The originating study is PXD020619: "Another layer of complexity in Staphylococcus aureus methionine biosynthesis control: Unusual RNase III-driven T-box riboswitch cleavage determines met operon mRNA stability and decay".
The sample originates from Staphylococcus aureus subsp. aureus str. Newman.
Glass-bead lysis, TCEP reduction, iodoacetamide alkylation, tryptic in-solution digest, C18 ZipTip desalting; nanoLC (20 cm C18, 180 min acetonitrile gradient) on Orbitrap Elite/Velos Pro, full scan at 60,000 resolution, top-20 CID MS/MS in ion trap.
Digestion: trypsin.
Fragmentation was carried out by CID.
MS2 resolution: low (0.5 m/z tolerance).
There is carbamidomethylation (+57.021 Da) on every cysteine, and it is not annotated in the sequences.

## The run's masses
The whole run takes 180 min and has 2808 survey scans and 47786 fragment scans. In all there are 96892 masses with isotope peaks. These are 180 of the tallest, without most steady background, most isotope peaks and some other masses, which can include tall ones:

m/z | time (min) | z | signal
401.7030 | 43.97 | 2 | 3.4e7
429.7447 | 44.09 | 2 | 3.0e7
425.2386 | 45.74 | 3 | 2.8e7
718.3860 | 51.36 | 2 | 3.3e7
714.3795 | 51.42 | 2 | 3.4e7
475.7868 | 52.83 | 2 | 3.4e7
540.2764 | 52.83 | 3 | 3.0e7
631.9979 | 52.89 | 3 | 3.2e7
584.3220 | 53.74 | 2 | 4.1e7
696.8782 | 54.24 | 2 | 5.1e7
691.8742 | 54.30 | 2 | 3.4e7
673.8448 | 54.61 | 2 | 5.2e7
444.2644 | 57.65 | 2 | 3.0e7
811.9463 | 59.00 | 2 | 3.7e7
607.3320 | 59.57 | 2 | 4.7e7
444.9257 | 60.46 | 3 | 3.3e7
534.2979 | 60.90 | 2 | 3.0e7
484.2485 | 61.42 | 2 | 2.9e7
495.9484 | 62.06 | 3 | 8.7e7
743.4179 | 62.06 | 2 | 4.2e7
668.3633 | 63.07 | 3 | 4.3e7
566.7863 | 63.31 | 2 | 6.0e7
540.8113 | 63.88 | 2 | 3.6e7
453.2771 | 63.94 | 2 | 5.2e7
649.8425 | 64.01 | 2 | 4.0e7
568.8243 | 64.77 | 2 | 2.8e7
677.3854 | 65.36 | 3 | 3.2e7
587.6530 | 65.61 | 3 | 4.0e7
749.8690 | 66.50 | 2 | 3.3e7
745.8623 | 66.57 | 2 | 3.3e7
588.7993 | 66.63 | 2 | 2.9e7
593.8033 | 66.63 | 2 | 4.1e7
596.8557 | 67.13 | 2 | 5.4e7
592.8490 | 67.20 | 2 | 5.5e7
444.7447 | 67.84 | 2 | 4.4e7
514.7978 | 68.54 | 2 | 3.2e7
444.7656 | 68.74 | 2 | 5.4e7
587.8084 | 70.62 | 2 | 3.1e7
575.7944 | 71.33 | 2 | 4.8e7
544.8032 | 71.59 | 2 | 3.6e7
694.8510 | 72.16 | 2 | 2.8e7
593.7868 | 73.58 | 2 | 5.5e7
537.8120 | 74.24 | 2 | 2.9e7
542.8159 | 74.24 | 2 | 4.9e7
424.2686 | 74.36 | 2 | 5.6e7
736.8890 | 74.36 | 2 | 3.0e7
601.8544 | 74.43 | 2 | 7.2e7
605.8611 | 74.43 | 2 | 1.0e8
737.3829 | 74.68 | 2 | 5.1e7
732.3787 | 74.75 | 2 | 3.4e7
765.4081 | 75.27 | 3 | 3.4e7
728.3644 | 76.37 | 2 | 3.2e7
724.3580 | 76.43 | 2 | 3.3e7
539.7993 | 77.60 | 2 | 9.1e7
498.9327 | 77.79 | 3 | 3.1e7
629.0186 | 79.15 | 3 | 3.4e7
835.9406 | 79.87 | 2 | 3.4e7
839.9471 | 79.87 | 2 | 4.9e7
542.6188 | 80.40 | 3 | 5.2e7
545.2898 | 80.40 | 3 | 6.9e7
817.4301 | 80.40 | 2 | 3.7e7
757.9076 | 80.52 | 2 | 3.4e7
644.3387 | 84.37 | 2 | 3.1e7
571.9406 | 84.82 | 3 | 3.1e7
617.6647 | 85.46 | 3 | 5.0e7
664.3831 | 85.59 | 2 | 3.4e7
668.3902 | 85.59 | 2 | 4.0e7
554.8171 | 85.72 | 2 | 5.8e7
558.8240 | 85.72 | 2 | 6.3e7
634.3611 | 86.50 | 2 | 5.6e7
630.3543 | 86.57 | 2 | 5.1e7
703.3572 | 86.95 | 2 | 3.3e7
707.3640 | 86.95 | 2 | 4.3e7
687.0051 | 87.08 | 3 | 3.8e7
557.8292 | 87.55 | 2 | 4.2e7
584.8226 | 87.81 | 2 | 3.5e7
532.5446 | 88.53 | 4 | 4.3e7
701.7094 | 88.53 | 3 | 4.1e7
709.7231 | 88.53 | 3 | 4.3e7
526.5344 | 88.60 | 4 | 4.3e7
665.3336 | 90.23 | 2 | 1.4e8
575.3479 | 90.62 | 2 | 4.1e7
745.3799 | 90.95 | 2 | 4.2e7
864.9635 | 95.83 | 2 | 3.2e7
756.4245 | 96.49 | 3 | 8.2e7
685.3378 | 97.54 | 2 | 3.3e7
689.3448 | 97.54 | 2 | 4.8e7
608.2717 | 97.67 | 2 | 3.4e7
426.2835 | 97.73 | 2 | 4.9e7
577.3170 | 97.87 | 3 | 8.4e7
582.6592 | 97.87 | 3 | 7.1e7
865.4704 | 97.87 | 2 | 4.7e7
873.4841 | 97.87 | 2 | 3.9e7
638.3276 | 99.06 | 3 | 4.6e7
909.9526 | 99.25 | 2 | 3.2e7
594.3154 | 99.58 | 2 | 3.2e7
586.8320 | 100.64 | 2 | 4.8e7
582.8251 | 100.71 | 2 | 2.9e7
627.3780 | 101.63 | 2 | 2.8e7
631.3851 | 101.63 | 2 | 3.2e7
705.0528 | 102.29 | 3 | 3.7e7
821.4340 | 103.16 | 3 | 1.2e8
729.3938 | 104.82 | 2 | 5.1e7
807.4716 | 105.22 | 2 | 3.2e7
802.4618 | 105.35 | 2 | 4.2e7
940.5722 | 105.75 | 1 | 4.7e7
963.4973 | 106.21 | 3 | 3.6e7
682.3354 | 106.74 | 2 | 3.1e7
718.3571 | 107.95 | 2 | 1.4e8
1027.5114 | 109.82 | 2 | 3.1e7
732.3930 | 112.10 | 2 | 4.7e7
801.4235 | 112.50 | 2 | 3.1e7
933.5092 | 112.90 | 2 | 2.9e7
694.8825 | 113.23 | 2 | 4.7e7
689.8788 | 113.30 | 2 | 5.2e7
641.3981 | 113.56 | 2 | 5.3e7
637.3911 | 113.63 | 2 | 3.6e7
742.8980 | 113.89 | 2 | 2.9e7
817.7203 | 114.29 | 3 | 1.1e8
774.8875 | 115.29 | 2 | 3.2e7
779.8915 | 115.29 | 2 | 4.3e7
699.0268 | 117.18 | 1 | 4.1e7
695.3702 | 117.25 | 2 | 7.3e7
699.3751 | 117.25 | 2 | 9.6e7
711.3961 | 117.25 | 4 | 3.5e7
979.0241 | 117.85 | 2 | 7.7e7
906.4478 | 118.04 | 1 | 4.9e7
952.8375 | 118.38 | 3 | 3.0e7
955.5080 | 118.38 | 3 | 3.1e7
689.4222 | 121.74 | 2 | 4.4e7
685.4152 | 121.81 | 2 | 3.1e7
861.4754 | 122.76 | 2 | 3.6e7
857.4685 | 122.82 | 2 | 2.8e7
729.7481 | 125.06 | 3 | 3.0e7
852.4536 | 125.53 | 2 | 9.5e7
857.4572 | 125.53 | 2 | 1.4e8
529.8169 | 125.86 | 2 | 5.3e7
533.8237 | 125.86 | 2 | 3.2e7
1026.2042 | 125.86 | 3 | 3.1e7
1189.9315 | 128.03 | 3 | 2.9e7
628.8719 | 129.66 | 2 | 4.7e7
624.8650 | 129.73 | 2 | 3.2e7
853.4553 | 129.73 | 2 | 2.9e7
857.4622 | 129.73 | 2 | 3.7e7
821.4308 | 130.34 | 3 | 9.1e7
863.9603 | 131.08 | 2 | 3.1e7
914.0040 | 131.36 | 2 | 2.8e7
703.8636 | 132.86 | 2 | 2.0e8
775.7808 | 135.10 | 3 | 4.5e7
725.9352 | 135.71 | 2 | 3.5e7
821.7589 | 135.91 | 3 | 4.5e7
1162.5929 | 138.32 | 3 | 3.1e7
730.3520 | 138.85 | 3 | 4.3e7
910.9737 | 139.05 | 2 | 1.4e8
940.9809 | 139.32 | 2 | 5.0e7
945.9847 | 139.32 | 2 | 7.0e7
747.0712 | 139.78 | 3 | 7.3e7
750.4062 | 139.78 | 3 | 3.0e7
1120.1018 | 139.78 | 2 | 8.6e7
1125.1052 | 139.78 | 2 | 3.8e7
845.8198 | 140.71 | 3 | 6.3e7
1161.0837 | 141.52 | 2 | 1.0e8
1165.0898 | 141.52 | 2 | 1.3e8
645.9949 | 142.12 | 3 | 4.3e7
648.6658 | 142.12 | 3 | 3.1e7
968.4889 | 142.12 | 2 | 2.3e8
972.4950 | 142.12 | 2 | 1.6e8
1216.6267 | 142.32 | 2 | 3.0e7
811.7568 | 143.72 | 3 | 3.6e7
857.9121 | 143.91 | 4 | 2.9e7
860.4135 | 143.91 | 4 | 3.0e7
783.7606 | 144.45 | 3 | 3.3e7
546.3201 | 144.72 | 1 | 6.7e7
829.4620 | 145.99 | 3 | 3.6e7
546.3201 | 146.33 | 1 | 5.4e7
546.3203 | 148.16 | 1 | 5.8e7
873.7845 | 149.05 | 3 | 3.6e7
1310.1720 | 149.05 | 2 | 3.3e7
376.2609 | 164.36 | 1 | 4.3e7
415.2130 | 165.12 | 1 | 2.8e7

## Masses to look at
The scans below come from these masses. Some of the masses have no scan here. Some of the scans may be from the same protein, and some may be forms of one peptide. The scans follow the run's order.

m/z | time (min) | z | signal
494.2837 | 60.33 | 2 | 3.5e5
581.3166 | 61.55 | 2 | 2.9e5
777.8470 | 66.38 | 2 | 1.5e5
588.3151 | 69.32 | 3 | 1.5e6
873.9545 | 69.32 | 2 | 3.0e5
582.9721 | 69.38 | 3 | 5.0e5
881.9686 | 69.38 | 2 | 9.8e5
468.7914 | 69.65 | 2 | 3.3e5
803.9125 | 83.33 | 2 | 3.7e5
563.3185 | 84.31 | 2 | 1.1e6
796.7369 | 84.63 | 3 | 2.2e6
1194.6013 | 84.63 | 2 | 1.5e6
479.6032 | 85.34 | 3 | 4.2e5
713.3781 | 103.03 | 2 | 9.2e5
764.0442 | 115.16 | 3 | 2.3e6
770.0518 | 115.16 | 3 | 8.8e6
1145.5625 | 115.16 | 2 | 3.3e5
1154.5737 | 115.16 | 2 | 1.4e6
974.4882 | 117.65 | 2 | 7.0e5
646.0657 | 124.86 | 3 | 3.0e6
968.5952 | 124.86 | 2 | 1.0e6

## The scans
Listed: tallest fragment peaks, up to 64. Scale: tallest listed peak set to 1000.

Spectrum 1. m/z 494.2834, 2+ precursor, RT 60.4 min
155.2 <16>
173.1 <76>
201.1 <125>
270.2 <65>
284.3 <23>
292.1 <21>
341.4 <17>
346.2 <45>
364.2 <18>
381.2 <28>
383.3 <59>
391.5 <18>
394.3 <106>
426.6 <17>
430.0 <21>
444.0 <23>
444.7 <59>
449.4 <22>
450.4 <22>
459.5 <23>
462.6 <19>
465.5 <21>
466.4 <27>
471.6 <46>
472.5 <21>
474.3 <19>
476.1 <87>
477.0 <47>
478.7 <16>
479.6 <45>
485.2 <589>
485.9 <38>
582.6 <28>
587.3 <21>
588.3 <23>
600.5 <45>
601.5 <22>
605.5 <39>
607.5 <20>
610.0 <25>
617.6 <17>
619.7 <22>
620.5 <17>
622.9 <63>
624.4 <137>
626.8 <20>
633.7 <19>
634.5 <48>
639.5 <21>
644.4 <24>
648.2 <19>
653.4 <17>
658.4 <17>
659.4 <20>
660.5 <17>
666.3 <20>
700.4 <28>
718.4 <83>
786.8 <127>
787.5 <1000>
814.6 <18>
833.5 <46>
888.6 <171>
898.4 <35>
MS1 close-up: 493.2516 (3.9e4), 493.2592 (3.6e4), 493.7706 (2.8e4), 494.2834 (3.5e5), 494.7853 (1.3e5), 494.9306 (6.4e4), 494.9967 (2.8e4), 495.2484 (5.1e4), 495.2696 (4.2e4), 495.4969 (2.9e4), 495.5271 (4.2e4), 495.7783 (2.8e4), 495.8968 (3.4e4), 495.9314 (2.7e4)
Peak labels:
155.2	y1
173.1	a2
201.1	b2
270.2	y2
346.2	b3-18
383.3	y3
394.3	y6(2+)
485.2	prec-18(2+)
587.3	b5-18
588.3	b5-17
605.5	b5
607.5	y5-17
624.4	y5
700.4	b6-18
718.4	b6
787.5	y6
833.5	b7
888.6	y7
Sequences that fit:
1. VTYQLLDK(+8.01) - 99%

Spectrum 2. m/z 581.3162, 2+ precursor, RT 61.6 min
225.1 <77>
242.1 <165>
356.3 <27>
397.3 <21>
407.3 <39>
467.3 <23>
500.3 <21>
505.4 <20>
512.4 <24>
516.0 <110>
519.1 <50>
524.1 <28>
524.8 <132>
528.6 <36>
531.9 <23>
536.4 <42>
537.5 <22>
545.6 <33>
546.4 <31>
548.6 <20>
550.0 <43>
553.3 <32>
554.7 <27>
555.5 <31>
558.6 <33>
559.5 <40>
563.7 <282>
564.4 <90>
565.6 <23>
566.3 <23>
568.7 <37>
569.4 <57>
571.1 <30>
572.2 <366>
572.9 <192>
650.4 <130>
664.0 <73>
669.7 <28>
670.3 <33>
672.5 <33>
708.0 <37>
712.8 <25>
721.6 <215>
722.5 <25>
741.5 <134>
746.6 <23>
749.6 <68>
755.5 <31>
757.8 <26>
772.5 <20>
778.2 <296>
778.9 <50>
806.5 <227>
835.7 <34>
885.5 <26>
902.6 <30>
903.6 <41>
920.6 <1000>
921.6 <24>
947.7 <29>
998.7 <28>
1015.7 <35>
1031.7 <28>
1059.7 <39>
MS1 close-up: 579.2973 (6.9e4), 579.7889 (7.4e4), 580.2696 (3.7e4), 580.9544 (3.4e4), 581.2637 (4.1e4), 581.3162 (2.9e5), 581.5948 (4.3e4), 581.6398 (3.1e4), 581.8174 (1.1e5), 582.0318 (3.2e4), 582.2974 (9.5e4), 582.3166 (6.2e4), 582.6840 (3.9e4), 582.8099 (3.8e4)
Peak labels:
225.1	b2-17
242.1	b2
356.3	b3
407.3	y3
512.4	b5
516.0	y9-18(2+)
524.8	y9(2+)
536.4	y4
572.2	prec-18(2+)
650.4	y5
755.5	b7
806.5	y7
885.5	b8-17
903.6	y8-17
920.6	y8
921.6	y8+i
998.7	b9-17
1015.7	b9
1031.7	y9-17
Sequences that fit:
1. IQNGVNEFIK - 99%

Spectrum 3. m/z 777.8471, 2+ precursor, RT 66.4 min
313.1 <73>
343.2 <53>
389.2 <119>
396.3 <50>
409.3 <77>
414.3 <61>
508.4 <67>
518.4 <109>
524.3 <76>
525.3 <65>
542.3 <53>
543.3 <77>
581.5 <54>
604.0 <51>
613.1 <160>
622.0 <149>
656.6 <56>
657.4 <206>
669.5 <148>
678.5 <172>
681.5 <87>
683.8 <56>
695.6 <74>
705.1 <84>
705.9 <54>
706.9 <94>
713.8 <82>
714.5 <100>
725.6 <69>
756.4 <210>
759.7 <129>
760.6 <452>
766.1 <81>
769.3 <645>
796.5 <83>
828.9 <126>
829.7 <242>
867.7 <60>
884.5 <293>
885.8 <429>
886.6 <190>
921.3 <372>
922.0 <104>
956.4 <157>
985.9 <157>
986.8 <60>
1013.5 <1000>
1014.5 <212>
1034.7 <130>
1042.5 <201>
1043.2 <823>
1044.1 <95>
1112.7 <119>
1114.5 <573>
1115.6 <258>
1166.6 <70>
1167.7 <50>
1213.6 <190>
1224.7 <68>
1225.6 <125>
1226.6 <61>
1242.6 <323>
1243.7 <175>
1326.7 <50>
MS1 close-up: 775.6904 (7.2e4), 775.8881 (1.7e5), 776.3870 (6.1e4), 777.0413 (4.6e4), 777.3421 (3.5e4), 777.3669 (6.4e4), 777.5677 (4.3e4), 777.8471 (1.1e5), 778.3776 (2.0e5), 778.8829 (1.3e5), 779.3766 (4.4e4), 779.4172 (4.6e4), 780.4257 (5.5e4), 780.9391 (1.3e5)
Peak labels:
313.1	b4
389.2	y3
518.4	y4
524.3	b6-18
542.3	b6
581.5	b7-18
613.1	y10-18(2+)
622.0	y10(2+)
669.5	y11-18(2+)
678.5	y11(2+)
681.5	y5
705.1	y12-18(2+)
713.8	y12(2+)
769.3	prec-18(2+)
796.5	y6
956.4	y7
1013.5	y8
1014.5	y8+i
1114.5	y9
1115.6	y9+i
1166.6	b11
1167.7	b11+i
1224.7	y10-18
1225.6	y10-17
1226.6	y10-17+i
1242.6	y10
1243.7	y10+i
Sequences that fit:
1. GAAIQTGCDYEFGR(+10.01) - 99%

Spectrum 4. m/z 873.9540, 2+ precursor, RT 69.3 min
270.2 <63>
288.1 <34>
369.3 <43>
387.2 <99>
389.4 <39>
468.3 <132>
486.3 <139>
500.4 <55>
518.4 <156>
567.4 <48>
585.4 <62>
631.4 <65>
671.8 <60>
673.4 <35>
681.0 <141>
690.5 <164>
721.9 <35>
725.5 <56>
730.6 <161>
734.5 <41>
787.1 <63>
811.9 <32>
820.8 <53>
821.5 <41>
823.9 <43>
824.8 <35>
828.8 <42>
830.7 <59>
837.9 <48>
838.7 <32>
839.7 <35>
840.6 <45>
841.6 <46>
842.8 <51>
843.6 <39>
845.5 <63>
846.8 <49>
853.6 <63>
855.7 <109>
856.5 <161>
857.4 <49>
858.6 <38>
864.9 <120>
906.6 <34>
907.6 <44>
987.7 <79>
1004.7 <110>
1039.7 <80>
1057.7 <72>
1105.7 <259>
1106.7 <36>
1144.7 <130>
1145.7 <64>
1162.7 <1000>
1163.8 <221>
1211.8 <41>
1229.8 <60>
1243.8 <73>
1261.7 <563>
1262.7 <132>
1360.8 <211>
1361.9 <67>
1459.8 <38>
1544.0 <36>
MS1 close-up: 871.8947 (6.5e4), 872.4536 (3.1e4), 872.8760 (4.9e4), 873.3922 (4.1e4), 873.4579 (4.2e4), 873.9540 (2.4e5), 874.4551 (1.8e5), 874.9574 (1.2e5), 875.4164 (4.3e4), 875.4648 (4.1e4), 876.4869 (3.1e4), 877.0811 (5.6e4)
Peak labels:
270.2	b3-18
288.1	b3
369.3	b4-18
387.2	b4
389.4	y4
468.3	b5-18
486.3	b5
500.4	y5-18
518.4	y5
567.4	b6-18
585.4	b6
631.4	y12(2+)
673.4	y7-17
681.0	y13(2+)
690.5	y7
725.5	b8-18
730.6	y14(2+)
787.1	y15(2+)
830.7	y16(2+)
853.6	b9-18
864.9	prec-18(2+)
1004.7	y9
1039.7	b10-18
1057.7	b10
1105.7	y10
1106.7	y10+i
1144.7	y11-18
1162.7	y11
1163.8	y11+i
1211.8	b12-18
1229.8	b12
1243.8	y12-18
1261.7	y12
1262.7	y12+i
1360.8	y13
1361.9	y13+i
1459.8	y14
1544.0	b15
Sequences that fit:
1. SSIVVVGTQWGDEGKGK - 99%

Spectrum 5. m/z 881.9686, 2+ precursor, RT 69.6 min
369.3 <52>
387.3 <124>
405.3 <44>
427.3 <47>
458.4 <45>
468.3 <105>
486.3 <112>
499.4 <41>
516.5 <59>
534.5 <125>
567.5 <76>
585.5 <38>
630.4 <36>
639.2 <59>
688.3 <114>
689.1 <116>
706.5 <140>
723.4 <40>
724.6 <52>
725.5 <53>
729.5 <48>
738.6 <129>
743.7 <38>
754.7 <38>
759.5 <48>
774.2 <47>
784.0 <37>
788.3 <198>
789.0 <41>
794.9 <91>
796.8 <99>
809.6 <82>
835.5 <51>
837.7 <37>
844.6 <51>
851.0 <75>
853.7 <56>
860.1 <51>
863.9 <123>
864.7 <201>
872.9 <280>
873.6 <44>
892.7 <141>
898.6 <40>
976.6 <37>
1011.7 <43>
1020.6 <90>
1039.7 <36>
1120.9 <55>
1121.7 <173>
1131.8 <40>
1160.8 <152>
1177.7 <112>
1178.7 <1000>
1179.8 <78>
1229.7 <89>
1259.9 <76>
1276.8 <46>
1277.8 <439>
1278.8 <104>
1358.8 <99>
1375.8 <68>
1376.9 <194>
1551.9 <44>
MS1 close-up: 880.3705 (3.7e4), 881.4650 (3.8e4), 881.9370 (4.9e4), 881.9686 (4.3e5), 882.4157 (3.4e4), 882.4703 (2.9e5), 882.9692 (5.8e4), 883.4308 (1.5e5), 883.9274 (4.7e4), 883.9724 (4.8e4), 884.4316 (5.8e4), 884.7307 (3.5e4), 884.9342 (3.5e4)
Compared with scan 4, the neutral mass is about 16.03 Da heavier. The peaks in common include that scan's b4, b5, b6 and b12. Moved by the same mass: that scan's y4 to 405.3, y5 to 534.5, y7 to 706.5, y9 to 1020.6, y10 to 1121.7.
Peak labels:
369.3	b4-18
387.3	b4
405.3	y4
458.4	a5
468.3	b5-18
486.3	b5
516.5	y5-18
534.5	y5
567.5	b6-18
585.5	b6
630.4	y12-18(2+)
689.1	y13(2+)
706.5	y7
725.5	b8-18
729.5	y14-18(2+)
738.6	y14(2+)
743.7	b8
794.9	y15(2+)
853.7	b9-18
872.9	prec-18(2+)
892.7	y8
1020.6	y9
1039.7	b10-18
1121.7	y10
1178.7	y11
1179.8	y11+i
1229.7	b12
1259.9	y12-18
1277.8	y12
1278.8	y12+i
1358.8	b13
1376.9	y13
1551.9	b15
Sequences that fit:
1. SSIVVVGTQWGDEGK(+8.01)GK(+8.01) - 99%

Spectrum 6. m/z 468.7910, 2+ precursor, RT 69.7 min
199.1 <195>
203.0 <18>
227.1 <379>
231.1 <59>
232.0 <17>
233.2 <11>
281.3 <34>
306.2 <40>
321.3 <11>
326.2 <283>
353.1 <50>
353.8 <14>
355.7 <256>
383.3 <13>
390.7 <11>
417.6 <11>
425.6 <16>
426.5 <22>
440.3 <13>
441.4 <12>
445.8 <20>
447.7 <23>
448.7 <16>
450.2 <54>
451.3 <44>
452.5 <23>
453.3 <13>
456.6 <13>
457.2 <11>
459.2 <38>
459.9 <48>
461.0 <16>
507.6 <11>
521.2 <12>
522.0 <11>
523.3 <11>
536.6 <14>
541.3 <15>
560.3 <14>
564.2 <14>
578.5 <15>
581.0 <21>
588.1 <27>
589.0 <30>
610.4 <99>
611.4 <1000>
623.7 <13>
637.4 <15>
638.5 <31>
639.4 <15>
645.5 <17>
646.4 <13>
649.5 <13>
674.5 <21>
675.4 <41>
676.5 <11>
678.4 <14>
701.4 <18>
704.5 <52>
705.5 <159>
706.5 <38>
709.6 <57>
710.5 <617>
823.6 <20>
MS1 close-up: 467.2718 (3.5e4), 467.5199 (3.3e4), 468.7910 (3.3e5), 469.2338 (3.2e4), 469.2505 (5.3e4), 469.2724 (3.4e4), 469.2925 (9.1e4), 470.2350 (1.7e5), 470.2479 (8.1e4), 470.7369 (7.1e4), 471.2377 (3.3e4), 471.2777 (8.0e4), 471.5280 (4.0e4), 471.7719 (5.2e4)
Peak labels:
199.1	a2
227.1	b2
306.2	y5(2+)
326.2	b3
355.7	y6(2+)
459.9	prec-18(2+)
611.4	y5
710.5	y6
Sequences that fit:
1. LIVPSIER(+10.01) - 90%

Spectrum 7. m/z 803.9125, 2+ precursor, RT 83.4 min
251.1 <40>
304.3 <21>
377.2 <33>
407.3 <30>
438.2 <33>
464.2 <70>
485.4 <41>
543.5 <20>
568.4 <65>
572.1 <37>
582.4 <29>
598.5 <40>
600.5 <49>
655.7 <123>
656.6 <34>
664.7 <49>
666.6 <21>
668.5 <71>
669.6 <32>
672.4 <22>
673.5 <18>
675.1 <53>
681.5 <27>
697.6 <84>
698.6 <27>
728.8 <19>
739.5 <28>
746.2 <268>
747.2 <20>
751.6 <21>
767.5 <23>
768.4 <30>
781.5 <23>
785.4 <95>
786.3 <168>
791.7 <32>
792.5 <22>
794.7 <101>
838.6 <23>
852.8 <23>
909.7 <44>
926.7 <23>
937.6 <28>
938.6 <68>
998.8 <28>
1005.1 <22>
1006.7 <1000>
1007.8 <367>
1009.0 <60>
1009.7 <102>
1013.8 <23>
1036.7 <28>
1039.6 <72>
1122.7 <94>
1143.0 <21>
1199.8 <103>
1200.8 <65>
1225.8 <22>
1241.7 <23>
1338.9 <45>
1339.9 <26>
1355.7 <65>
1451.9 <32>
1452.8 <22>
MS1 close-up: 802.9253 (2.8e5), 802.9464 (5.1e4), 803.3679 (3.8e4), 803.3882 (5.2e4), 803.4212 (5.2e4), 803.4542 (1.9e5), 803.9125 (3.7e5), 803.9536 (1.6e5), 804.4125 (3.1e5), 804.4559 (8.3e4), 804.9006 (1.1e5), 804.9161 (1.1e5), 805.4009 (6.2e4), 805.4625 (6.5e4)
Peak labels:
485.4	b5
568.4	y5
598.5	b6
681.5	y6
781.5	b8-17
794.7	prec-18(2+)
926.7	b9
938.6	y8
1009.7	y9
1039.6	b10
1122.7	y10
1241.7	b12
1355.7	b13
1452.8	b14
Sequences that fit:
1. GAQDIIAEQISDNPK(+8.01) - 99%

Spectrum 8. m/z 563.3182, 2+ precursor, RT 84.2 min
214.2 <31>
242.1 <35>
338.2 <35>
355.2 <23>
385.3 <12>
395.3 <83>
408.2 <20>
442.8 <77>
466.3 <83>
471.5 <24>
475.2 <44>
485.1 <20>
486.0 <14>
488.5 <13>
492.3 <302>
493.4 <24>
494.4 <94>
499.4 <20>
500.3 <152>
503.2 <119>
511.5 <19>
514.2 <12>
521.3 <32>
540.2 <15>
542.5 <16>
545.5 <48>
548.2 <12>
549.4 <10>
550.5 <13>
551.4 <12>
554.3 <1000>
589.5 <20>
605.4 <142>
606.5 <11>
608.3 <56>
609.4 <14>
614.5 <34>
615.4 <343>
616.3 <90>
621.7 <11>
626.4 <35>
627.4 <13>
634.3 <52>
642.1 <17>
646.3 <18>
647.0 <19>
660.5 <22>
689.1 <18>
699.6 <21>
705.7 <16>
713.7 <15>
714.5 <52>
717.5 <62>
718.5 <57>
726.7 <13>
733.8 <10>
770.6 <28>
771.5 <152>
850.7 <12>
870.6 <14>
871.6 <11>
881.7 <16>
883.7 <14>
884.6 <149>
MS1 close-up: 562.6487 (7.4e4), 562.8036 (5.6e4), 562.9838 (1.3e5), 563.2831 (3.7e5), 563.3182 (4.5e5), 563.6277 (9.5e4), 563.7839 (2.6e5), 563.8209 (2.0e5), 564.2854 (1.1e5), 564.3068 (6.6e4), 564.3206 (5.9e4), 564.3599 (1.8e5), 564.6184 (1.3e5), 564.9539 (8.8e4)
Peak labels:
214.2	a2
242.1	b2
338.2	b3-17
355.2	b3
395.3	b4-17
442.8	y8(2+)
494.4	b5-17
499.4	y9(2+)
500.3	y4
554.3	prec-18(2+)
608.3	b6-18
615.4	y5
616.3	y5+i
626.4	b6
627.4	b6+i
714.5	y6
771.5	y7
884.6	y8
Sequences that fit:
1. QILGVDPAFR(+10.01) - 99%

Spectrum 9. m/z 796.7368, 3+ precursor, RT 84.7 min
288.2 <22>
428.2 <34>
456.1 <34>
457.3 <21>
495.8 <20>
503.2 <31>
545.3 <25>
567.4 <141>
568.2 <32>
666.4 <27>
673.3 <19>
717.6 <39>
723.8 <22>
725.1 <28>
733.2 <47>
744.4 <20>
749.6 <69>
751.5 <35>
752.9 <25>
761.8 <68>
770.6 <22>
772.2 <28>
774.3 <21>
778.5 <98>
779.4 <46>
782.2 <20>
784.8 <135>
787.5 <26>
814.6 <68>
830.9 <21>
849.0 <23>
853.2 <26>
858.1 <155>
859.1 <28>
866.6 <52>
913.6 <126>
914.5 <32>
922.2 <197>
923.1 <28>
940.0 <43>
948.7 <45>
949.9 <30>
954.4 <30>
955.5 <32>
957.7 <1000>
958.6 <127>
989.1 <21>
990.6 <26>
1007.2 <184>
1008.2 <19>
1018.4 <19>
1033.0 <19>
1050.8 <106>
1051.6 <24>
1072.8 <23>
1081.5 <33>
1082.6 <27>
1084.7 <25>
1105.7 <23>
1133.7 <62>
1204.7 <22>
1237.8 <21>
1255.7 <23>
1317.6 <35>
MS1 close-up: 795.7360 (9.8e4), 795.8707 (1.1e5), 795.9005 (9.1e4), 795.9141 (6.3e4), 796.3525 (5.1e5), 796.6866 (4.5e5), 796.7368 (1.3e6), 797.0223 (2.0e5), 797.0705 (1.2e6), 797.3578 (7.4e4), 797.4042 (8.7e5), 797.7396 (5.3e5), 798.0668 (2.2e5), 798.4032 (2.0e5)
Peak labels:
503.2	y4
567.4	y10(2+)
666.4	y5
717.6	y13(2+)
830.9	y16(2+)
866.6	y7
955.5	b10
989.1	y19(2+)
1081.5	y21(2+)
1084.7	b11
1133.7	y10
1255.7	b13
Sequences that fit:
1. IINATSQAGVEGNPGLSLYCSTK(+8.01) - 90%

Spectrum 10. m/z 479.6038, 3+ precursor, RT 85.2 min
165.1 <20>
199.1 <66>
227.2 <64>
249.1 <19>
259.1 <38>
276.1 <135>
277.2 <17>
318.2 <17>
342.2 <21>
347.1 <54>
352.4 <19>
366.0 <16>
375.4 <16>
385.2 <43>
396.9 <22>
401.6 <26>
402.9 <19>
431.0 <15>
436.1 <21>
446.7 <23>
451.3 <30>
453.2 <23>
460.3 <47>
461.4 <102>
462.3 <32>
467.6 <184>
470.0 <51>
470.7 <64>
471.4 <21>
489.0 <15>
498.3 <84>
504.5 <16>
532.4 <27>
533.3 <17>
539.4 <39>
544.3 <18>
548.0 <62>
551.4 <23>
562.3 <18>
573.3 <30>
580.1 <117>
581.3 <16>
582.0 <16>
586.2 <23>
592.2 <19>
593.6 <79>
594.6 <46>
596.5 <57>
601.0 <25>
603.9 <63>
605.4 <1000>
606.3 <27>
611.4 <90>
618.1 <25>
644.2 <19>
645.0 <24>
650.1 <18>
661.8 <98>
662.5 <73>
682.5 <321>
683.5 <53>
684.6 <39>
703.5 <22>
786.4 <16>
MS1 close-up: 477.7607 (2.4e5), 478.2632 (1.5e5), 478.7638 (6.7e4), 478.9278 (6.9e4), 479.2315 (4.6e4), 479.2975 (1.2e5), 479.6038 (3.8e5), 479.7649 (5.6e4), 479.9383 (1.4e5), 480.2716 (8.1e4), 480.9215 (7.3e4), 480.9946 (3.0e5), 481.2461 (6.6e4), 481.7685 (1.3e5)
Peak labels:
539.4	y9(2+)
603.9	y10(2+)
703.5	y6
Sequences that fit:
1. ETEQFVADLIK(+8.01)K(+8.01) - 55%

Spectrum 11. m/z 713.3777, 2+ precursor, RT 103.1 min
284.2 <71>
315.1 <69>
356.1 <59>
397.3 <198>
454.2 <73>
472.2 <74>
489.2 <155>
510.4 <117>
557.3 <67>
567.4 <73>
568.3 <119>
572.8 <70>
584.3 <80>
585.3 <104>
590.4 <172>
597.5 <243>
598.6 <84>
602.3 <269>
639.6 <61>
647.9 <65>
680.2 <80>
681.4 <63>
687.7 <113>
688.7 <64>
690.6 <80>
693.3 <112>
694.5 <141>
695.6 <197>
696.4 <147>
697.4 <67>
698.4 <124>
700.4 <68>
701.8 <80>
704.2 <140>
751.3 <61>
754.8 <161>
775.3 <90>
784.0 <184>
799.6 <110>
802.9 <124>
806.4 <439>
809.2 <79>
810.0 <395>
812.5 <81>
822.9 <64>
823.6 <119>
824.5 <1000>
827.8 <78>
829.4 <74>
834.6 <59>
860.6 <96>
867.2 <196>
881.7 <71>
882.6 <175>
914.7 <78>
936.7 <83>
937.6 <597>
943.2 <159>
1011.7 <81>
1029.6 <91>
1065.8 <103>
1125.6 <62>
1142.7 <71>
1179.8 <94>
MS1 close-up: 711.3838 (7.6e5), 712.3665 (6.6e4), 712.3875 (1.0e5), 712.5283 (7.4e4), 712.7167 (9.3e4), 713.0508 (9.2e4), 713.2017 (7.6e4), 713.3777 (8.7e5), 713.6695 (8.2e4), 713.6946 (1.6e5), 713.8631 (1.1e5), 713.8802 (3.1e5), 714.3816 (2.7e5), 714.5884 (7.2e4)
Peak labels:
284.2	y2
397.3	y3
472.2	b4-17
489.2	b4
510.4	y4
584.3	b5-18
585.3	b5-17
590.4	y10(2+)
597.5	y5
598.6	y5+i
602.3	b5
647.9	y11(2+)
694.5	y6-17
698.4	b6-17
704.2	prec-18(2+)
824.5	y7
829.4	b7
937.6	y8
1029.6	b9
1065.8	y9
1125.6	b10-17
1142.7	b10
1179.8	y10
Sequences that fit:
1. MDNQLINSIIEK(+8.01) - 99%

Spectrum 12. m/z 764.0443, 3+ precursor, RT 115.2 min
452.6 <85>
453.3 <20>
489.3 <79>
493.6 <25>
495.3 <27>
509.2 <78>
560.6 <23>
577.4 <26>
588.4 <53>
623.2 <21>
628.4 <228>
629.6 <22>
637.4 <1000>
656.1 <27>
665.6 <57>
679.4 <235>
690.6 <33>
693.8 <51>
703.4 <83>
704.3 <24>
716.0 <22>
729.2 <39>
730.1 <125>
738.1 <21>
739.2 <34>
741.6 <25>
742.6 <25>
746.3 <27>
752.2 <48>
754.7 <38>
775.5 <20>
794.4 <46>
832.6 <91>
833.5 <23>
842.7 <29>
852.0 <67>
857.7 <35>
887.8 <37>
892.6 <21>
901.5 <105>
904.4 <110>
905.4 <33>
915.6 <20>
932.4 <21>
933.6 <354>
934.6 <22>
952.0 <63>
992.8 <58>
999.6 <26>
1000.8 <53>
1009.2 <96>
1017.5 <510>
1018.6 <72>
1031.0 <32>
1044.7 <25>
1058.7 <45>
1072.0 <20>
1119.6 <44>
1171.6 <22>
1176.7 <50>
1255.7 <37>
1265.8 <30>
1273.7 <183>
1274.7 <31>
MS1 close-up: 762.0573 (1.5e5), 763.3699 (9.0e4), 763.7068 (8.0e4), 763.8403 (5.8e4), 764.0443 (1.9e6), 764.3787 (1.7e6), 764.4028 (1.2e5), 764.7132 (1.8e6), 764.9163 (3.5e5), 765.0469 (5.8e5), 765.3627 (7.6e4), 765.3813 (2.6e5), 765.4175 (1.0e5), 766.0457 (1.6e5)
Peak labels:
452.6	b7(2+)
489.3	y4
588.4	y5
628.4	b5-18 or y11-18(2+)
637.4	y11(2+)
679.4	b11(2+)
703.4	y6
704.3	y6+i
730.1	b12(2+)
775.5	b6
794.4	b13(2+)
832.6	y7
833.5	y7+i
852.0	b14(2+)
901.5	b15(2+)
904.4	b7
905.4	b7+i
933.6	y8
934.6	y8+i
952.0	b16(2+)
1009.2	b17(2+)
1017.5	b8
1018.6	b8+i
1058.7	b18(2+)
1119.6	y9
1171.6	b10
1176.7	y10
1273.7	y11
1274.7	y11+i
Sequences that fit:
1. CKPIFEELPGWTEDVTNVR - 99%

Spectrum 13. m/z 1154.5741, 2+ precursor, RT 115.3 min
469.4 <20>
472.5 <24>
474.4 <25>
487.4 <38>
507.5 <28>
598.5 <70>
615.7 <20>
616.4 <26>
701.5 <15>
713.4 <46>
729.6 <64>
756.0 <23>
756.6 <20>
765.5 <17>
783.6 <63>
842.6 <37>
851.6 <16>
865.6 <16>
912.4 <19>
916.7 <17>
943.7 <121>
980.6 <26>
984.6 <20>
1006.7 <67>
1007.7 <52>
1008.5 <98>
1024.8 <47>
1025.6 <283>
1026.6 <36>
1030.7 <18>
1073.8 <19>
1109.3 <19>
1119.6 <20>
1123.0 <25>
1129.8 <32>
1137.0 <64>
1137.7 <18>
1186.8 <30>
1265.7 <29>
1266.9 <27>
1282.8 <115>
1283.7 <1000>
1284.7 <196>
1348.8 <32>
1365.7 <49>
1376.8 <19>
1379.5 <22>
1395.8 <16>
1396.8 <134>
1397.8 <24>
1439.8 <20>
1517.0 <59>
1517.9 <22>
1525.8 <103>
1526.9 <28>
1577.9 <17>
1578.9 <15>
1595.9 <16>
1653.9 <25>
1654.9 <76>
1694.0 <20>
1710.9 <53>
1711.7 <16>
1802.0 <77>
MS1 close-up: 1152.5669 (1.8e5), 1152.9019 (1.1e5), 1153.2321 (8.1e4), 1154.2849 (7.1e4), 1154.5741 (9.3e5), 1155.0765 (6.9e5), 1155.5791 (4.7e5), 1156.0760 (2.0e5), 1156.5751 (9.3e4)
Peak labels:
507.5	b4
598.5	y5
713.4	y6
783.6	b6
842.6	y7
943.7	y8
1006.7	y17(2+)
1008.5	b8-17
1025.6	b8
1026.6	b8+i
1129.8	y9
1186.8	y10
1265.7	y11-18
1266.9	y11-18+i
1283.7	y11
1284.7	y11+i
1348.8	b11-17
1365.7	b11
1396.8	y12
1397.8	y12+i
1525.8	y13
1526.9	y13+i
1595.9	b13
1654.9	y14
1694.0	b14-17
1710.9	b14
1711.7	b14+i
1802.0	y15
Sequences that fit:
1. CK(+8.01)PIFEELPGWTEDVTNVR(+10.01) - 99%

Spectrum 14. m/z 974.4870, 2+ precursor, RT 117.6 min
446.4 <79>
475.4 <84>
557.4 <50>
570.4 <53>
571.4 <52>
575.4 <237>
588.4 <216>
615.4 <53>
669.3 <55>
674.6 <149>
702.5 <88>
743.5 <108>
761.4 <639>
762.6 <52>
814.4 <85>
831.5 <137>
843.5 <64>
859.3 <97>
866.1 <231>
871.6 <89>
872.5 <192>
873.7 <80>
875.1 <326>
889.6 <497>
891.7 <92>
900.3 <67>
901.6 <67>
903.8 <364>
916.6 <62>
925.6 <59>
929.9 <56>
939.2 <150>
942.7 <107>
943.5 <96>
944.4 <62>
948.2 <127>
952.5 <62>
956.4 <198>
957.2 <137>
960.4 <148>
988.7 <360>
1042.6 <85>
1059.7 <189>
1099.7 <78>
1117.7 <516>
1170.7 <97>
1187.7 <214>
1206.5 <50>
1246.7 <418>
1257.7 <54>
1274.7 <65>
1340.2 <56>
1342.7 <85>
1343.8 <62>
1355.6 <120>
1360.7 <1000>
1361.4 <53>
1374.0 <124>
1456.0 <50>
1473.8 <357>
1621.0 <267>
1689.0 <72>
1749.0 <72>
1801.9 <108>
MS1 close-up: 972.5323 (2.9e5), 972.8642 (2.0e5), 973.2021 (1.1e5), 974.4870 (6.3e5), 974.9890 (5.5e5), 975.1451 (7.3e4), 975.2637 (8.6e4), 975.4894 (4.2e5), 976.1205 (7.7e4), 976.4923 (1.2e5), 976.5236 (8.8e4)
Peak labels:
446.4	y4
475.4	b4
557.4	y5-18
570.4	b5-18
575.4	y5
588.4	b5
674.6	y6
702.5	b6
743.5	y7-18
761.4	y7
762.6	y7+i
814.4	b7-17
831.5	b7
866.1	y15-18(2+)
871.6	y8-18
872.5	y8-17
875.1	y15(2+)
889.6	y8
939.2	y16(2+)
942.7	b8-18
960.4	b8
988.7	y9
1042.6	b9-17
1059.7	b9
1099.7	y10-18
1117.7	y10
1170.7	b10-17
1187.7	b10
1246.7	y11
1257.7	b11-17
1274.7	b11
1342.7	y12-18
1360.7	y12
1456.0	y13-18
1473.8	y13
1621.0	y14
1689.0	b15
1749.0	y15
1801.9	b16
Sequences that fit:
1. AQQFINEEVQSVEDAIK - 99%

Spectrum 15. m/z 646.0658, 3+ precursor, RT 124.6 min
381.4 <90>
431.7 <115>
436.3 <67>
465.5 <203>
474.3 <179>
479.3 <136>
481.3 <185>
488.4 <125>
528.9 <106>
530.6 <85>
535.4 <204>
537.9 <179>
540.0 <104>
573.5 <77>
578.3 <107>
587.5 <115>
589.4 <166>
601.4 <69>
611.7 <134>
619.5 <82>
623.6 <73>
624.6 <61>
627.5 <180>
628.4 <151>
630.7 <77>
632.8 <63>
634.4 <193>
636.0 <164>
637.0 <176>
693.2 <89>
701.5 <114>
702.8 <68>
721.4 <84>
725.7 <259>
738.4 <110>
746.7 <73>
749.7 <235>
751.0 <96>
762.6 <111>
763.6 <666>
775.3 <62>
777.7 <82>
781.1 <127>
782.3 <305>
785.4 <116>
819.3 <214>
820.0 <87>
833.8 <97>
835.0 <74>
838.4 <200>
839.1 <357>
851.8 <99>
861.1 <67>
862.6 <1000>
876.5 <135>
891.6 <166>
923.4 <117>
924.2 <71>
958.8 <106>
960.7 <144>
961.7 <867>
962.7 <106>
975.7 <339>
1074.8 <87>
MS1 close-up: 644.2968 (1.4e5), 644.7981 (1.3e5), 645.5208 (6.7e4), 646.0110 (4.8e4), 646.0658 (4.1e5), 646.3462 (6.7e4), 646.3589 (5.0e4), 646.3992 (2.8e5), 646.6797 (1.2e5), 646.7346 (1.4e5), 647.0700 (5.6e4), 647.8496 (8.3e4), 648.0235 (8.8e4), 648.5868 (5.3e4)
Peak labels:
381.4	y3
436.3	b4
488.4	b10(2+)
535.4	b5
537.9	b11(2+)
587.5	b12(2+)
636.0	b13-18(2+) or y13-18(2+)
701.5	y14(2+)
763.6	y7
862.6	y8
876.5	b9
891.6	b18(2+)
961.7	y9
962.7	y9+i
975.7	b10
Sequences that fit:
1. DK(+8.01)LAVIGNGVVVDPVALLK(+8.01) - 99%

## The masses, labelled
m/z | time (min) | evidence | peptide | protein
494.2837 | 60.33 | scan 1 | VTYQLLDK(+8.01) | S1 RNA binding domain protein (A0A0H3KHW5)
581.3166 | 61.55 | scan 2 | IQNGVNEFIK | Peptidase M20 domain-containing protein 2 (A0A0H3KI11)
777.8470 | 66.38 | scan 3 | GAAIQTGCDYEFGR(+10.01) | Peptidase M20 domain-containing protein 2 (A0A0H3KI11)
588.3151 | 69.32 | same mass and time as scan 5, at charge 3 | SSIVVVGTQWGDEGK(+8.01)GK(+8.01) | purA
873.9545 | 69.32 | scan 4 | SSIVVVGTQWGDEGKGK | purA
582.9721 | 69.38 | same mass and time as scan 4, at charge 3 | SSIVVVGTQWGDEGKGK | purA
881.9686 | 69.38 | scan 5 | SSIVVVGTQWGDEGK(+8.01)GK(+8.01) | purA
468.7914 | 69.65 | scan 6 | LIVPSIER(+10.01) | S1 RNA binding domain protein (A0A0H3KHW5)
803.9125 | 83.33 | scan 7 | GAQDIIAEQISDNPK(+8.01) | S1 RNA binding domain protein (A0A0H3KHW5)
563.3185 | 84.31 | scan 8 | QILGVDPAFR(+10.01) | S1 RNA binding domain protein (A0A0H3KHW5)
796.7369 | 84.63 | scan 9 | IINATSQAGVEGNPGLSLYCSTK(+8.01) | butA
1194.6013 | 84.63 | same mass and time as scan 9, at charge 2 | IINATSQAGVEGNPGLSLYCSTK(+8.01) | butA
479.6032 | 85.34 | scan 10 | ETEQFVADLIK(+8.01)K(+8.01) (uncertain) | S1 RNA binding domain protein (A0A0H3KHW5), if the peptide is right
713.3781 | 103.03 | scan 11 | MDNQLINSIIEK(+8.01) | S1 RNA binding domain protein (A0A0H3KHW5)
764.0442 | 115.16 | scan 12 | CKPIFEELPGWTEDVTNVR | a variant or close relative of purA
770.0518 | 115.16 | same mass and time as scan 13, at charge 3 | CK(+8.01)PIFEELPGWTEDVTNVR(+10.01) | a variant or close relative of purA
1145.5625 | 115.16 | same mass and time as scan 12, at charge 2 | CKPIFEELPGWTEDVTNVR | a variant or close relative of purA
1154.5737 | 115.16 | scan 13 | CK(+8.01)PIFEELPGWTEDVTNVR(+10.01) | a variant or close relative of purA
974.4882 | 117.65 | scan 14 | AQQFINEEVQSVEDAIK | S1 RNA binding domain protein (A0A0H3KHW5)
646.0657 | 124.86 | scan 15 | DK(+8.01)LAVIGNGVVVDPVALLK(+8.01) | purA
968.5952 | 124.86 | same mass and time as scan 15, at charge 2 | DK(+8.01)LAVIGNGVVVDPVALLK(+8.01) | purA

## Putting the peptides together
- Scans 1, 6, 7, 8, 11 and 14: 6 peptides of S1 RNA binding domain protein (NWMN_1969, A0A0H3KHW5). These scans cover residues 1-12, 142-173, 274-281, 316-325 and 564-571 of its 716 residues. Scan 10 may belong here too.
- Scans 2 and 3: 2 peptides of Peptidase M20 domain-containing protein 2 (NWMN_2037, A0A0H3KI11). These scans cover residues 263-286 of its 394 residues.
- Scans 4, 5, 12, 13 and 15: 3 peptides of Adenylosuccinate synthetase (purA, P65884) or of its close relatives.